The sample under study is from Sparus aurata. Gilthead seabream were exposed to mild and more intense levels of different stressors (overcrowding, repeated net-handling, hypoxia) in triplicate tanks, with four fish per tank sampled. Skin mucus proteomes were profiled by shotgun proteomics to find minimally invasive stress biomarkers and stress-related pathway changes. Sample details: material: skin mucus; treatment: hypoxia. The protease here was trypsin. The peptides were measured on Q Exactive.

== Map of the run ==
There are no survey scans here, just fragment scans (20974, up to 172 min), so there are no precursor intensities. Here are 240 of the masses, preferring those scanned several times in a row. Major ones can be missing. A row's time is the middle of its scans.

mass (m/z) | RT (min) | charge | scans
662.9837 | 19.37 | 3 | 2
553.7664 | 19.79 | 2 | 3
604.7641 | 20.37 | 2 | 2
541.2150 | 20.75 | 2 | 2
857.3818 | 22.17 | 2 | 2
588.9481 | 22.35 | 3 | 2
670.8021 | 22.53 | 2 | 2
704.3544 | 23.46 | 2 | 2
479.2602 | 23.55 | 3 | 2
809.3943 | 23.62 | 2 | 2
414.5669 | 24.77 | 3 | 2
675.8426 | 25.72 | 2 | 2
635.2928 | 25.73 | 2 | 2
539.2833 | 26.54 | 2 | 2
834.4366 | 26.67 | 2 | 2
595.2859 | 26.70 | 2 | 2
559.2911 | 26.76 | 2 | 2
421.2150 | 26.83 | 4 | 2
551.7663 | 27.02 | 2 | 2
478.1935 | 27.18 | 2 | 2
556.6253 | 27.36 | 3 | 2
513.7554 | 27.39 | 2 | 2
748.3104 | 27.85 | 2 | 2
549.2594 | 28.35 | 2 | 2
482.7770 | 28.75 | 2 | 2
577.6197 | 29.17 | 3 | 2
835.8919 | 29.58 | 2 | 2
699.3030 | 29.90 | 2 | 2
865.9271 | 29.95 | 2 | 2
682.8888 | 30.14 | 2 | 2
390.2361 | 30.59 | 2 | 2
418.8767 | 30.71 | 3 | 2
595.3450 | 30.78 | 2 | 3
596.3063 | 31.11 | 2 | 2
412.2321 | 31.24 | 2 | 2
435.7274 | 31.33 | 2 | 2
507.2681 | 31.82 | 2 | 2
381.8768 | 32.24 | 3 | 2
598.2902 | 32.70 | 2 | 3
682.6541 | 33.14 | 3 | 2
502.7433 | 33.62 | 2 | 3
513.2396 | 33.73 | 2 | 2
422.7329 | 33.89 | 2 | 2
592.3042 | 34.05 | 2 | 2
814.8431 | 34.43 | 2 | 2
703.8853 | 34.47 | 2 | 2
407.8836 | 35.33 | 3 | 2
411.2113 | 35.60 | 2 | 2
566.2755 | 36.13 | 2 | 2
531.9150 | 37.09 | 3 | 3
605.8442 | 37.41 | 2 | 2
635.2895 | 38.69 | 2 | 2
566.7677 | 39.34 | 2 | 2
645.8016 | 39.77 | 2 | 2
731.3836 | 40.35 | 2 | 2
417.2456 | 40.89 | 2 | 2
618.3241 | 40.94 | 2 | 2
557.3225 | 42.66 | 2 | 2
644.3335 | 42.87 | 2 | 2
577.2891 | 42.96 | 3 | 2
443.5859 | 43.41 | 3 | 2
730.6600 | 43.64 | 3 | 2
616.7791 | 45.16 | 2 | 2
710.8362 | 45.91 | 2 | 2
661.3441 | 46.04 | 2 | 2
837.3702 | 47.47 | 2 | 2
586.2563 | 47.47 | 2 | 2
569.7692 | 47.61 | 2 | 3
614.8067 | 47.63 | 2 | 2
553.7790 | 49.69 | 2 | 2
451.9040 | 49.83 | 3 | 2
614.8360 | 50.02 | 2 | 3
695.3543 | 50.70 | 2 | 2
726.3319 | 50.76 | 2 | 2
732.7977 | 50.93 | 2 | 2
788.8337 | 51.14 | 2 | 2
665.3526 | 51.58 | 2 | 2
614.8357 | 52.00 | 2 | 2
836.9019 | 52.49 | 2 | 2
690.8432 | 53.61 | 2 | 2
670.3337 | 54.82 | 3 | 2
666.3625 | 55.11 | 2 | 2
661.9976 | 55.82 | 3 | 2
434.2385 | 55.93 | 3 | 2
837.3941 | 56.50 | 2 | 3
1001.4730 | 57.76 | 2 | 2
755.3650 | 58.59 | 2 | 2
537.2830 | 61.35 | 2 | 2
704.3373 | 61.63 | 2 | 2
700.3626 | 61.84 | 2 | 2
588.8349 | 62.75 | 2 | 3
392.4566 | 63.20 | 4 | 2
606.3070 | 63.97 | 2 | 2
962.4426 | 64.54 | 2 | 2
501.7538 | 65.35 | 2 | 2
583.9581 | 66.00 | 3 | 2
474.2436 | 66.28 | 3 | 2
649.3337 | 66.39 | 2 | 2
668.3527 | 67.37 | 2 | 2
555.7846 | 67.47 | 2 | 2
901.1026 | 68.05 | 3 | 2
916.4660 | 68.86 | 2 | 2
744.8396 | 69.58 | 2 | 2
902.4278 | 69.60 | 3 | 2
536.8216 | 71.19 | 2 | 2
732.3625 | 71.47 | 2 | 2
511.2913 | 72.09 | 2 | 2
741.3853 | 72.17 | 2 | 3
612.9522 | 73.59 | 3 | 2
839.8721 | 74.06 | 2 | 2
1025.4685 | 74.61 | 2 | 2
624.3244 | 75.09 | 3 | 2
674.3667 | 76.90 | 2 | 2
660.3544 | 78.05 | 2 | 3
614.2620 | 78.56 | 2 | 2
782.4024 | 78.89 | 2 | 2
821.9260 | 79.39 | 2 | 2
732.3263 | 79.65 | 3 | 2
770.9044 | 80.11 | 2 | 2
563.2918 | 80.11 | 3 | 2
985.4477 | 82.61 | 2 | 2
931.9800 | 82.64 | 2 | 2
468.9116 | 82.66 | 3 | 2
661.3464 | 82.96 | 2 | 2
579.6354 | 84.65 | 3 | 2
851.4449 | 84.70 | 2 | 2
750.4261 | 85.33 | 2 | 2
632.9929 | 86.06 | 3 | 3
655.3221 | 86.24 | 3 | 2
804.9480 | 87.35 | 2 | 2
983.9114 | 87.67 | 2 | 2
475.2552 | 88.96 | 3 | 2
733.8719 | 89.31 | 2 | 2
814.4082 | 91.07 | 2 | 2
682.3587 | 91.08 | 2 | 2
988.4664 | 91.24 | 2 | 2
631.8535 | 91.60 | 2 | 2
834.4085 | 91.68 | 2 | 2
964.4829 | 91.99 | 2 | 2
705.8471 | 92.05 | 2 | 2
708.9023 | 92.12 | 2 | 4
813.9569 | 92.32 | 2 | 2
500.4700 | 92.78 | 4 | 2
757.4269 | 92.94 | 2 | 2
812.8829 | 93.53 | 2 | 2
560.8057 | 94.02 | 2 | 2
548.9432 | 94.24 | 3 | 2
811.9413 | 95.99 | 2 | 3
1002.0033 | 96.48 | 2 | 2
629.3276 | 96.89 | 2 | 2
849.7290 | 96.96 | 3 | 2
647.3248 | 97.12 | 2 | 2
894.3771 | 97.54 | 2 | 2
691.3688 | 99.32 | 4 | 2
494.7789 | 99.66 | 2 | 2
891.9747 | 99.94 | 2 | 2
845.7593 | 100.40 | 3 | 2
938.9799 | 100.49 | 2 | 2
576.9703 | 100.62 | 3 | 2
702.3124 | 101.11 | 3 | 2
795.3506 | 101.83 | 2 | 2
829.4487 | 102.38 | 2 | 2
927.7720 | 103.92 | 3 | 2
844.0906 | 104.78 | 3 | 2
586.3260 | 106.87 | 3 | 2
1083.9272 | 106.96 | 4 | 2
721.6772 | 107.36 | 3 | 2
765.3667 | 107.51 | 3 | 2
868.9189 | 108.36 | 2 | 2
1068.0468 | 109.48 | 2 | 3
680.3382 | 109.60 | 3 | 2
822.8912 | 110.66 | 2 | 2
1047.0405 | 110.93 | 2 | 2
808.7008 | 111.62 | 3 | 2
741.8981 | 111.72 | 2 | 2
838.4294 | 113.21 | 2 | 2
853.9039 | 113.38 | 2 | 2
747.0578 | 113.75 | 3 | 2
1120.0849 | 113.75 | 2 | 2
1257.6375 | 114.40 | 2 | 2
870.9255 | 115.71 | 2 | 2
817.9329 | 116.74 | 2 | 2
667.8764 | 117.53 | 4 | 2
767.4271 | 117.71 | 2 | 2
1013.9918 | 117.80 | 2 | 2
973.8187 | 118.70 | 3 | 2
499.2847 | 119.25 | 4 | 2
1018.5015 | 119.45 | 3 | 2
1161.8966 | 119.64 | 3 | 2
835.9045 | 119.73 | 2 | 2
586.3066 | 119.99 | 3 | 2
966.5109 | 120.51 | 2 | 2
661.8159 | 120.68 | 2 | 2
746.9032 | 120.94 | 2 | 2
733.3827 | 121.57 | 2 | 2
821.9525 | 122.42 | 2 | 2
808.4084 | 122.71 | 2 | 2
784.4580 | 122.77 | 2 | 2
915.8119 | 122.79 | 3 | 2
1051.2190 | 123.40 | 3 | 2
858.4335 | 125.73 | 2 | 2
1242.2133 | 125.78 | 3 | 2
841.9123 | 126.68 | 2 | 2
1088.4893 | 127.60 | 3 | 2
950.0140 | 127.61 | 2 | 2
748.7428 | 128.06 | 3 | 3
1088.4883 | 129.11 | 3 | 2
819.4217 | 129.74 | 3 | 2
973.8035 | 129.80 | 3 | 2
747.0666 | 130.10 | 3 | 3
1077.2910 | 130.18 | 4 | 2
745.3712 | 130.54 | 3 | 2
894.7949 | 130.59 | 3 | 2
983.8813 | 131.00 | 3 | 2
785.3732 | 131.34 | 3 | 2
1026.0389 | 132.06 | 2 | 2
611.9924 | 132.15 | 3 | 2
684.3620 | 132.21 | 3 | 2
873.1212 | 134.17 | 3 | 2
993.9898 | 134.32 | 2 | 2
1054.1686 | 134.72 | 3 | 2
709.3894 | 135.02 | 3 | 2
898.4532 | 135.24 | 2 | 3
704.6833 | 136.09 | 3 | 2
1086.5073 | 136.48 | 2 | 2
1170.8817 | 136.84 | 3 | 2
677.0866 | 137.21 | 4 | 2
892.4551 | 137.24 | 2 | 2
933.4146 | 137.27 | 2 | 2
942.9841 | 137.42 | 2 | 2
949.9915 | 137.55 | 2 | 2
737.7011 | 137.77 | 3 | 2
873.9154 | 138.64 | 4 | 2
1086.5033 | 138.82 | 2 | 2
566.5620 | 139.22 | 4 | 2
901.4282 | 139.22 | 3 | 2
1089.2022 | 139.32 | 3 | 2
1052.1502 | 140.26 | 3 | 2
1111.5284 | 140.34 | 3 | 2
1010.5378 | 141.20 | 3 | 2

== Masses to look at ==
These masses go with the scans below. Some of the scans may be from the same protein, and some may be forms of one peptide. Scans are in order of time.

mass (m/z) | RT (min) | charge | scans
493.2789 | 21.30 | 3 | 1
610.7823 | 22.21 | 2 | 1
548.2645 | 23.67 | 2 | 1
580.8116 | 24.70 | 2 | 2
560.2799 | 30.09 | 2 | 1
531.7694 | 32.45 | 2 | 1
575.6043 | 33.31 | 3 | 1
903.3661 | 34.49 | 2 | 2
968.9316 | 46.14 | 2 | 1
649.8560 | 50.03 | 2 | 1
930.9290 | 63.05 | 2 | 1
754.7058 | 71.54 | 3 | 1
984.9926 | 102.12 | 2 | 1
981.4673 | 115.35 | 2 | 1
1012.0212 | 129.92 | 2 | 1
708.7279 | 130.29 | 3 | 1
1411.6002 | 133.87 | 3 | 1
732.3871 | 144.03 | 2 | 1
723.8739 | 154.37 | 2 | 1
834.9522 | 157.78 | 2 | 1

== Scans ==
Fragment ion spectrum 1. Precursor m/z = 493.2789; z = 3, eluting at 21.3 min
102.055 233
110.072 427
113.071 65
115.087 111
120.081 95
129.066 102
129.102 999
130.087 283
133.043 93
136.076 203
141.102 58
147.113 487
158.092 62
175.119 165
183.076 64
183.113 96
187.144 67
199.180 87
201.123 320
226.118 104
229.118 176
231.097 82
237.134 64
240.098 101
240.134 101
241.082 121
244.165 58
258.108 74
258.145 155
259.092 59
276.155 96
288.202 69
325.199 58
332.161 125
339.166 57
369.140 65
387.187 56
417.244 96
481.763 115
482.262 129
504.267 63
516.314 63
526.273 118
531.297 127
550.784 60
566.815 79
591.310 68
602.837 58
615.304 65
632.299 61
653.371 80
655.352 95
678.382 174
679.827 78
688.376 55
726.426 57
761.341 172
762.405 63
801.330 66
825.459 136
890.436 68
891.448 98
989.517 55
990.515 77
Ions assigned: 147.113 = y1, 417.244 = y4, 516.314 = y5, 653.371 = y6, 655.352 = b5, 825.459 = b7, 481.763 = b8^2, 531.297 = b9^2, 566.815 = b10^2, 129.102 = y1-H2O, 130.087 = y1-NH3, 258.145 = y2-NH3, 102.055 = a1, 110.072 = imm(H), 482.262 = b8^2+i
Shortlist: {"ERQIQVAHVAAQK": "95%"}
Protein: Plectin b (LOC115567390, A0A671WSJ2)

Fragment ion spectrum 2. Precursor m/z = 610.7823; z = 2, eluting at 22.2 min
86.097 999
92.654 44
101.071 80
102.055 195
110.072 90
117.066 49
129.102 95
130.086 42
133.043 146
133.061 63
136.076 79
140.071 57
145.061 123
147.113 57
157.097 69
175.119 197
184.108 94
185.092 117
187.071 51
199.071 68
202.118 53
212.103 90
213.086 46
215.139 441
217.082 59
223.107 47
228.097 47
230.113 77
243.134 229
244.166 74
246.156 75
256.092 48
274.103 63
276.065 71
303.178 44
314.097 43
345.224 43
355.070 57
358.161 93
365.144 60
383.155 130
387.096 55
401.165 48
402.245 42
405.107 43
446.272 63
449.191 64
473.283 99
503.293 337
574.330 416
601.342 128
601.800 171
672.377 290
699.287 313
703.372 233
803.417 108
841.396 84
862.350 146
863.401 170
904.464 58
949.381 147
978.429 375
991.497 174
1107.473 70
Ions assigned: 175.119 = y1, 246.156 = y2, 345.224 = y3, 446.272 = y4, 503.293 = y5, 574.330 = y6, 703.372 = y7, 863.401 = y8, 978.429 = y9, 1107.473 = y10, 243.134 = b2, 358.161 = b3, 215.139 = a2, 212.103 = internal AGT-H2O, 230.113 = internal AGT, 276.065 = internal DC[+57.0215], 387.096 = internal EDC[+57.0215]-H2O, 405.107 = internal EDC[+57.0215], 86.097 = imm(L/I), 102.055 = imm(E), 133.043 = imm(C(cam))
Shortlist: {"IEDC[+57.0215]EAGTVAR": "99%"}
Protein: Plectin b (LOC115567390, A0A671WSJ2)
Apparently also in the isolation window: SGESYSYNC[+57.0215]R, 2+, precursor 611.74. Ions: 145.061 = b2, 274.103 = b3, 449.191 = y3, 699.287 = y5, 862.350 = y6, 949.381 = y7

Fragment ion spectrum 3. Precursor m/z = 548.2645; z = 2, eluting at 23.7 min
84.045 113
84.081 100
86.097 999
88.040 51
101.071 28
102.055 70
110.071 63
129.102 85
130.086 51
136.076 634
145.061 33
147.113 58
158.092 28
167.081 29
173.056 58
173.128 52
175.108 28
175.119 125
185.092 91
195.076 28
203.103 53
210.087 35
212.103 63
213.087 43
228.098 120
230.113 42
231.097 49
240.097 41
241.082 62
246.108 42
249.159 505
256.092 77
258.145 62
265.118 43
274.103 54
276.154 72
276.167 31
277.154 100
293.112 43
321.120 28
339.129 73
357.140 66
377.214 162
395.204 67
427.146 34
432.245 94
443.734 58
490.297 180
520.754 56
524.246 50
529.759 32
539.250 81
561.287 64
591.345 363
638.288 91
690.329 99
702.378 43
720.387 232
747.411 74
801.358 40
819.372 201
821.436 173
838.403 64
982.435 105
Ions assigned: 147.113 = y1, 276.154 = y2, 432.245 = y4, 561.287 = y5, 690.329 = y6, 819.372 = y7, 982.435 = y8, 277.154 = b2, 129.102 = y1-H2O, 130.086 = y1-NH3, 258.145 = y2-H2O, 801.358 = y7-H2O, 249.159 = a2, 265.118 = internal YE-CO, 293.112 = internal YE, 84.045 = imm(E-H2O), 84.081 = imm(K-NH3), 86.097 = imm(L/I), 102.055 = imm(E), 136.076 = imm(Y)
Shortlist: {"IYEEEGVEK": "99%"}
Protein: 5'-nucleotidase, cytosolic IB b (LOC115574610, A0A671Y2P5)

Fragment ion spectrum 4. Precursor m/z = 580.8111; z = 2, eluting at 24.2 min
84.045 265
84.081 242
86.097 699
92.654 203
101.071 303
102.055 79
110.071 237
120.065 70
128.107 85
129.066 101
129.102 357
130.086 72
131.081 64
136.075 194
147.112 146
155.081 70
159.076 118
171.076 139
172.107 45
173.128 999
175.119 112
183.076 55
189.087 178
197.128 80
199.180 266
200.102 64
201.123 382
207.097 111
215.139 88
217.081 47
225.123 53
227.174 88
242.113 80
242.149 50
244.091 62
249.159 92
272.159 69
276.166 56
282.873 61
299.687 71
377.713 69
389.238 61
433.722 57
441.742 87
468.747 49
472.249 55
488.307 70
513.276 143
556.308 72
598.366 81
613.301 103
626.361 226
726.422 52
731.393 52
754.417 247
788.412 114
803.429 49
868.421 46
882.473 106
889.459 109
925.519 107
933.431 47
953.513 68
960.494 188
Ions assigned: 147.112 = y1, 389.238 = y3, 488.307 = y4, 731.393 = y7, 788.412 = y8, 889.459 = y9, 960.494 = y10, 201.123 = b2, 272.159 = b3, 129.102 = y1-H2O, 130.086 = y1-NH3, 173.128 = a2, 244.091 = internal GGE, 84.045 = imm(E-H2O), 84.081 = imm(K-NH3), 86.097 = imm(L/I), 102.055 = imm(E)
Shortlist: {"TVATGGGEVIEK": "99%"}
Protein: Myosin IG (MYO1G, A0A671U6V0)

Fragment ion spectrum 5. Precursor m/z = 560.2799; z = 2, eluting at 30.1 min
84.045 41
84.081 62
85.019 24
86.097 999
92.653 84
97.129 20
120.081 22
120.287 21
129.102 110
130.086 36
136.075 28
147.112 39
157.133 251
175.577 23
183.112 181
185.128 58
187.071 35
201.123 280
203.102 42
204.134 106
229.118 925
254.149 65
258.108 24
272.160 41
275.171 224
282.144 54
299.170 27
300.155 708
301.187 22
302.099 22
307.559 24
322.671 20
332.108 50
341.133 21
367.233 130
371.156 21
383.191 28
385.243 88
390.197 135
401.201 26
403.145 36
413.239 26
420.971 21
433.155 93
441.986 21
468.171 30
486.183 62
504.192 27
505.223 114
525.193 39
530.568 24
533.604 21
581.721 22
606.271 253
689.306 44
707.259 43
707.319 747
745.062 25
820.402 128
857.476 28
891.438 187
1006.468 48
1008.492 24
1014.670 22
Ions assigned: 147.112 = y1, 204.134 = y2, 275.171 = y3, 390.197 = y4, 505.223 = y5, 606.271 = y6, 707.319 = y7, 820.402 = y8, 891.438 = y9, 1006.468 = y10, 229.118 = b2, 300.155 = b3, 413.239 = b4, 129.102 = y1-H2O, 130.086 = y1-NH3, 689.306 = y7-H2O, 282.144 = b3-H2O, 201.123 = a2, 272.160 = a3, 385.243 = a4, 157.133 = internal AI-CO, 185.128 = internal AI, 187.071 = internal DA, 203.102 = internal TT, 302.099 = internal DDA, 332.108 = internal TDD, 401.201 = internal DAIT, 403.145 = internal TDDA, 433.155 = internal TTDD, 84.081 = imm(K-NH3), 86.097 = imm(L/I)
Shortlist: {"LDAITTDDAGK": "99%"}
Protein: Hemopexin (hpxb, A0A671UBA2)

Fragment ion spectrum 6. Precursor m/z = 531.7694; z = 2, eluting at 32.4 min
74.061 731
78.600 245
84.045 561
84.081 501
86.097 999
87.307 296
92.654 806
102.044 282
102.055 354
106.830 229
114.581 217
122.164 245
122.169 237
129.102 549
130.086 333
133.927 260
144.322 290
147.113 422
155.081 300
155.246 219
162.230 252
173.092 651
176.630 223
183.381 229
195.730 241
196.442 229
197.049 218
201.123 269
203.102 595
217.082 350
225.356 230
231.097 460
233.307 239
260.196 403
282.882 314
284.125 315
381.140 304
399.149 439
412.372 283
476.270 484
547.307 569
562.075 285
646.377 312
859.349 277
Ions assigned: 147.113 = y1, 260.196 = y2, 476.270 = y4, 547.307 = y5, 646.377 = y6, 129.102 = y1-H2O, 130.086 = y1-NH3, 284.125 = b3-H2O, 399.149 = b4-H2O, 102.055 = a1, 173.092 = a2, 74.061 = imm(T), 84.045 = imm(E-H2O), 84.081 = imm(K-NH3), 86.097 = imm(L/I)
Shortlist: {"EATDVASEIK": "90%"}
Protein: Nucleolar protein 56 (NOP56, A0A671U1L6)

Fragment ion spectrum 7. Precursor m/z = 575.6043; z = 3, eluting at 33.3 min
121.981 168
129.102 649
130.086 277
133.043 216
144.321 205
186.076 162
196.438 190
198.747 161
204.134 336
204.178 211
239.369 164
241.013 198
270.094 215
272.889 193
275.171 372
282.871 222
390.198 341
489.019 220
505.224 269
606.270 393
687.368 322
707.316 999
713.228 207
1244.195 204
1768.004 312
Relative to scan 5, this peptide measures about 605.25 Da heavier. The peaks in common include that scan's y2, y3, y4, y5, y6 and y7.
Ions assigned: 204.134 = y2, 275.171 = y3, 390.198 = y4, 505.224 = y5, 606.270 = y6, 707.316 = y7, 129.102 = y1-H2O, 130.086 = y1-NH3, 133.043 = a1
Shortlist: {"C[+57.0215]SETKLDAITTDDAGK": "90%"}
Protein: Hemopexin (hpxb, A0A671UBA2)

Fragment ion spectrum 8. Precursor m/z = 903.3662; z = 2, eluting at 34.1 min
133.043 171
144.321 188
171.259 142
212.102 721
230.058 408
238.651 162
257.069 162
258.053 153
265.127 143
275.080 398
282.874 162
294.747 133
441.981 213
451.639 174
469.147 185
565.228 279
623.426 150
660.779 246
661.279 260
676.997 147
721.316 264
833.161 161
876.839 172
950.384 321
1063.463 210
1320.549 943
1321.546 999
Ions assigned: 565.228 = y4, 721.316 = y6, 950.384 = y8, 1063.463 = y9, 1320.549 = y11, 660.779 = y11^2, 275.080 = b2, 257.069 = b2-H2O, 258.053 = b2-NH3, 469.147 = b4-NH3, 133.043 = a1, 212.102 = internal NP, 661.279 = y11^2+i, 1321.546 = y11+i
Shortlist: {"C[+57.0215]NPNPC[+57.0215]LNN[+0.9840]GVC[+57.0215]EEK": "85%", "C[+57.0215]NPNPC[+57.0215]LN[+0.9840]NGVC[+57.0215]EEK": "5%"}
Same sequence; the site is what is uncertain.
Protein: trypsin (LOC115596837, A0A671WY39)

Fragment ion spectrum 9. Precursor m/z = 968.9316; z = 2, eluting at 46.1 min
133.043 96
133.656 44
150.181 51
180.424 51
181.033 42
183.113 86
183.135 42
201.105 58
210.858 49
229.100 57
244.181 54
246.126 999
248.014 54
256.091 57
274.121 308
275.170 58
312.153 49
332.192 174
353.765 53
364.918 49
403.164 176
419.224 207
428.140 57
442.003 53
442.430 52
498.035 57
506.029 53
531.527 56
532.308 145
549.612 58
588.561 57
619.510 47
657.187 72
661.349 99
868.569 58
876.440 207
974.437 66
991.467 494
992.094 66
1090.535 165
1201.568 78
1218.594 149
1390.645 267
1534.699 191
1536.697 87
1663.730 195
Ions assigned: 275.170 = y3, 332.192 = y4, 419.224 = y5, 532.308 = y6, 661.349 = y7, 876.440 = y9, 991.467 = y10, 1090.535 = y11, 1218.594 = y12, 1390.645 = y14, 1534.699 = y16, 1663.730 = y17, 274.121 = b2, 403.164 = b3, 974.437 = y10-NH3, 1201.568 = y12-NH3, 133.043 = a1, 246.126 = a2
Shortlist: {"C[+57.0215]IEGSGDQVDTNELSGGAK": "99%"}
Protein: Dynamin-2 (DNM2, A0A671YUL6)

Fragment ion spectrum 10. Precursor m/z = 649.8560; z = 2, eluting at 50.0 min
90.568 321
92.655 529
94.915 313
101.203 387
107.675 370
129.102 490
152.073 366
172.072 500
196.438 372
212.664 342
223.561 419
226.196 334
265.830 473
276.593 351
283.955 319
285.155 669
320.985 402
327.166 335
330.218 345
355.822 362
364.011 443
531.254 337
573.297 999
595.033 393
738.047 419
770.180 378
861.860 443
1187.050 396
Ions assigned: 573.297 = y5, 172.072 = b2, 285.155 = b3, 129.102 = y1-H2O
Shortlist: {"NGIAGVLTPSNQK": "90%"}
Protein: Plectin b (LOC115567390, A0A671WSJ2)

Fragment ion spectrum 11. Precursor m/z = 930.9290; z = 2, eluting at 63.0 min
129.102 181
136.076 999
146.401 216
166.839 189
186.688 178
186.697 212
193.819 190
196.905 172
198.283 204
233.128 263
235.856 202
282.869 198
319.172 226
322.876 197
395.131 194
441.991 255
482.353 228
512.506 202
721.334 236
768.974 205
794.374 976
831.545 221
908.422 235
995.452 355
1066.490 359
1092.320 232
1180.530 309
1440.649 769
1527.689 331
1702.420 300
Ions assigned: 319.172 = y3, 794.374 = y8, 908.422 = y9, 995.452 = y10, 1066.490 = y11, 1180.530 = y12, 1440.649 = y14, 1527.689 = y15, 136.076 = imm(Y)
Shortlist: {"GLYSPYNASNPGSAYGSR": "90%"}
Protein: Plectin b (LOC115567390, A0A671WSJ2)

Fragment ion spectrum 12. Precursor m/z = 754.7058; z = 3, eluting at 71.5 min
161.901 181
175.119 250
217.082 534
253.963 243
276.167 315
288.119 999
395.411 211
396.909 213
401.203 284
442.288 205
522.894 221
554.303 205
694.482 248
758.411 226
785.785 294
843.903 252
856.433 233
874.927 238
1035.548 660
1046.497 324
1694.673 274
Ions assigned: -
Shortlist: no confident match

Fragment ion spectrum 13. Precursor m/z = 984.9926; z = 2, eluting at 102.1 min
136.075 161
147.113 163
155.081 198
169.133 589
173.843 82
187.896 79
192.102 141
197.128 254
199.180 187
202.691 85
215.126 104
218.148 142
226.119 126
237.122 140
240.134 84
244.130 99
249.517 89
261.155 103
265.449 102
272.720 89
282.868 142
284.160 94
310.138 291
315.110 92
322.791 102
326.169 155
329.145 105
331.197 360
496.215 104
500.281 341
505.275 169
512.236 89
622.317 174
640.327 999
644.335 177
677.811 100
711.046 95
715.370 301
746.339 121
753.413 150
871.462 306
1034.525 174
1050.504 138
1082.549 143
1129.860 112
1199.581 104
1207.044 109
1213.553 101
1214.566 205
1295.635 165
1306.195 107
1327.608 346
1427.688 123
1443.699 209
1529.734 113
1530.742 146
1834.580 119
Ions assigned: 147.113 = y1, 261.155 = y2, 500.281 = y5, 644.335 = y7, 715.370 = y8, 871.462 = y10, 1034.525 = y11, 1295.635 = y13, 1529.734 = y15, 244.130 = b3, 155.081 = b2-H2O, 226.119 = b3-H2O, 240.134 = internal PAA, 284.160 = internal PVS, 496.215 = internal SFNF, 136.075 = imm(Y), 1530.742 = y15+i
Shortlist: {"ATAPVSFNFYGVAGSPAANK": "99%"}
Protein: BRO1 domain-containing protein BROX (BROX, A0A671XG44)

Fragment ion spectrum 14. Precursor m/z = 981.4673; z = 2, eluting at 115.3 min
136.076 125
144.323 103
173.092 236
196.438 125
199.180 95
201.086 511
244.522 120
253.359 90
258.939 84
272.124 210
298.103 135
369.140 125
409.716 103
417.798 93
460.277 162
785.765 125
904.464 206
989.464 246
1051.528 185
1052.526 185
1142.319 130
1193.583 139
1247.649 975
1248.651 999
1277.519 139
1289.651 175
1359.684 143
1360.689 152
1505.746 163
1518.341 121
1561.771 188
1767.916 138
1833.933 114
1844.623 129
Ions assigned: 460.277 = y4, 904.464 = y8, 1051.528 = y9, 1247.649 = y11, 1561.771 = y14, 201.086 = b2, 272.124 = b3, 173.092 = a2, 1052.526 = y9+i, 1248.651 = y11+i
Shortlist: {"AEAEGEQPVFDSLEAELK": "90%"}
Protein: Plectin b (LOC115567390, A0A671WSJ2)

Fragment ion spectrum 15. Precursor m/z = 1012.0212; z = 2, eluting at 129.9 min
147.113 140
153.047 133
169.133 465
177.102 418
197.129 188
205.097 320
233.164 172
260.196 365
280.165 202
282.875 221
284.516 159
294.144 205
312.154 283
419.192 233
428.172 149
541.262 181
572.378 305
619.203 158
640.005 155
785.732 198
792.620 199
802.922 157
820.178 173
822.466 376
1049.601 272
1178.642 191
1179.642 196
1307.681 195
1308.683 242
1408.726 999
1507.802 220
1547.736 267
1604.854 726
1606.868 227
Ions assigned: 147.113 = y1, 260.196 = y2, 572.378 = y5, 822.466 = y7, 1049.601 = y9, 1178.642 = y10, 1307.681 = y11, 1408.726 = y12, 1507.802 = y13, 1604.854 = y14, 802.922 = y14^2, 205.097 = b2, 419.192 = b4, 177.102 = a2, 169.133 = internal PV-CO, 197.129 = internal PV, 312.154 = internal VDP, 1179.642 = y10+i, 1308.683 = y11+i
Shortlist: {"GFVDPVTEENLSYAQLLK": "99%"}
Protein: Plectin b (LOC115567390, A0A671WSJ2)

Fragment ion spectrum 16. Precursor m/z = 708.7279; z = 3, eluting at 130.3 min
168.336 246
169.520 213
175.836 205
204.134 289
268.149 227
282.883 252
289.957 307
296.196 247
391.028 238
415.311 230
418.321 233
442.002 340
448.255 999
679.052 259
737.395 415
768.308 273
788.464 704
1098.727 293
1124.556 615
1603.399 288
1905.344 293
Ions assigned: 204.134 = y2, 448.255 = y4, 788.464 = y8, 1124.556 = b10
Shortlist: {"KLPNDINEAEVIGLGLPFGK": "60%"}
Protein: Polypyrimidine tract-binding protein 1 (PTBP1, A0A671YY51), if the peptide is right

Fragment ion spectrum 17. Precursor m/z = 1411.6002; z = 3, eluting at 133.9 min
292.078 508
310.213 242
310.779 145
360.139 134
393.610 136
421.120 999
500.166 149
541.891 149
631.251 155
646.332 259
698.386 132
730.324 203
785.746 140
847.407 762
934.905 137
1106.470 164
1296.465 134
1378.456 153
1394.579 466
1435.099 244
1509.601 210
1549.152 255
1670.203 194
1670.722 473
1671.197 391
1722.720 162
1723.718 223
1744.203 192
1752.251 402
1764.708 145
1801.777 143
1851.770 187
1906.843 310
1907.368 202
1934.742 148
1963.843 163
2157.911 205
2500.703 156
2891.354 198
Ions assigned: 646.332 = y5, 847.407 = y8, 1394.579 = y13, 1509.601 = y14, 1722.720 = y17, 1963.843 = y19, 2157.911 = y21, 1435.099 = y27^2, 1549.152 = y29^2, 1670.722 = y32^2, 1752.251 = y33^2, 1801.777 = y34^2, 1906.843 = y36^2, 292.078 = b2, 421.120 = b3, 631.251 = b5, 730.324 = b6, 1106.470 = y22-NH3^2, 500.166 = b4-H2O, 310.213 = internal PIV, 1723.718 = y17+i
Shortlist: {"C[+57.0215]MEPIVYGSVLDN[+0.9840]SMFC[+57.0215]AGHLQGGVDSC[+57.0215]QGDSGGPLTC[+57.0215]R": "55%", "C[+57.0215]MEPIVYGSVLDNSMFC[+57.0215]AGHLQ[+0.9840]GGVDSC[+57.0215]QGDSGGPLTC[+57.0215]R": "25%"}
Same sequence; the site is what is uncertain.
Protein: trypsin (LOC115596837, A0A671WY39), if the peptide is right

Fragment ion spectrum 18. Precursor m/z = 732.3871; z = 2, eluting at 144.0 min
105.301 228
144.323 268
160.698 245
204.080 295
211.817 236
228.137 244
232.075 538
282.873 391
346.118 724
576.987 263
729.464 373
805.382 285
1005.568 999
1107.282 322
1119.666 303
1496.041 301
Ions assigned: 729.464 = y7, 1005.568 = y9, 232.075 = b2, 346.118 = b3, 204.080 = a2
Shortlist: {"C[+57.0215]ANIFEALVGTLR": "90%"}
Protein: Costars family protein ABRACL (ABRACL, A0A671VU70)

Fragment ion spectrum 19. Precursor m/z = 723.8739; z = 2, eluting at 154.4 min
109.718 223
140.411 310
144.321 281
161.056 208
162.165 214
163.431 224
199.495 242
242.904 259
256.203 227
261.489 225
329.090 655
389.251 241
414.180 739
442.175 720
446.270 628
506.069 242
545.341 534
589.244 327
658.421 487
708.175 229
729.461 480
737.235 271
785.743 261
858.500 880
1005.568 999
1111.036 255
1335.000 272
Relative to scan 18, the neutral mass is about 17.03 Da lighter. Recurring here: scan 18's y7 and y9. Shifted by that mass: that scan's b3 to 329.090.
Ions assigned: 389.251 = y3, 446.270 = y4, 545.341 = y5, 658.421 = y6, 729.461 = y7, 858.500 = y8, 1005.568 = y9, 329.090 = b3, 442.175 = b4, 589.244 = b5, 414.180 = a4
Shortlist: {"C[+57.0215]AN[-17.0265]IFEALVGTLR": "75%"}
Protein: Costars family protein ABRACL (ABRACL, A0A671VU70), if the peptide is right

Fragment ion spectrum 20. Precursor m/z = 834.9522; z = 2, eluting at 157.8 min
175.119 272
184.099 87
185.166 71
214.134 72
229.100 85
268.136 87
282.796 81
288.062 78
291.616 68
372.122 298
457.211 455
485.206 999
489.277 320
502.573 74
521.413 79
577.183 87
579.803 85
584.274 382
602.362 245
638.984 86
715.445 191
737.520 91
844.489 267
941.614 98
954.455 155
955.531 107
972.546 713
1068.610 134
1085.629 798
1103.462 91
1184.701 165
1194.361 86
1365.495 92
Ions assigned: 175.119 = y1, 489.277 = y4, 602.362 = y5, 715.445 = y6, 844.489 = y7, 972.546 = y8, 1085.629 = y9, 1184.701 = y10, 372.122 = b3, 485.206 = b4, 584.274 = b5, 954.455 = b8, 1068.610 = y9-NH3, 229.100 = a2, 457.211 = a4
Shortlist: {"C[+39.9949]IDLVIQELINTVR": "70%"}
Protein: Dynamin-2 (DNM2, A0A671YUL6), if the peptide is right

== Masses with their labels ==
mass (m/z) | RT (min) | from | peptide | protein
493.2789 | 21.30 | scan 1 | ERQIQVAHVAAQK | Plectin b (A0A671WSJ2)
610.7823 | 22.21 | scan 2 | IEDC[+57.0215]EAGTVAR | Plectin b (A0A671WSJ2)
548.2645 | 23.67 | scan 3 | IYEEEGVEK | 5'-nucleotidase, cytosolic IB b (A0A671Y2P5)
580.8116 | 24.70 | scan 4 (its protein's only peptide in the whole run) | TVATGGGEVIEK | MYO1G (rests on one peptide)
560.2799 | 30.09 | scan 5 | LDAITTDDAGK | hpxb
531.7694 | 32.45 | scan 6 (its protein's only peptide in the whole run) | EATDVASEIK | NOP56 (rests on one peptide)
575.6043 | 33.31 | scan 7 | C[+57.0215]SETKLDAITTDDAGK | hpxb
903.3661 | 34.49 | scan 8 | C[+57.0215]NPNPC[+57.0215]LNN[+0.9840]GVC[+57.0215]EEK (site uncertain) | trypsin (A0A671WY39)
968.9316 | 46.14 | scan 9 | C[+57.0215]IEGSGDQVDTNELSGGAK | DNM2
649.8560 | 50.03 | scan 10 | NGIAGVLTPSNQK | Plectin b (A0A671WSJ2)
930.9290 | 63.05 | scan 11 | GLYSPYNASNPGSAYGSR | Plectin b (A0A671WSJ2)
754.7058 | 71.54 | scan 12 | unknown | -
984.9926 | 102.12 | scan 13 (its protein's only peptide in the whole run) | ATAPVSFNFYGVAGSPAANK | BROX (rests on one peptide)
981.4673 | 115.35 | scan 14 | AEAEGEQPVFDSLEAELK | Plectin b (A0A671WSJ2)
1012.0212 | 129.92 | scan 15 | GFVDPVTEENLSYAQLLK | Plectin b (A0A671WSJ2)
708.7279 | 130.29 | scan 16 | KLPNDINEAEVIGLGLPFGK (uncertain) | PTBP1, if the peptide is right
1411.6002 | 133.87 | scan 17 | C[+57.0215]MEPIVYGSVLDN[+0.9840]SMFC[+57.0215]AGHLQGGVDSC[+57.0215]QGDSGGPLTC[+57.0215]R (uncertain) | trypsin (A0A671WY39), if the peptide is right
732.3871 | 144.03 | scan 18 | C[+57.0215]ANIFEALVGTLR | ABRACL
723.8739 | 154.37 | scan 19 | C[+57.0215]AN[-17.0265]IFEALVGTLR (uncertain) | ABRACL, if the peptide is right
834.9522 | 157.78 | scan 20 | C[+39.9949]IDLVIQELINTVR (uncertain) | DNM2, if the peptide is right

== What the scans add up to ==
- Scans 1, 2, 10, 11, 14 and 15: 6 peptides of Plectin b (LOC115567390, A0A671WSJ2). These scans cover residues 1050-1060, 1191-1208, 1614-1626, 2742-2754, 3885-3902 and 4515-4532 of its 4581 residues.
- Scans 5 and 7: 2 peptides of Hemopexin (hpxb, A0A671UBA2). These scans cover residues 246-261 of its 435 residues.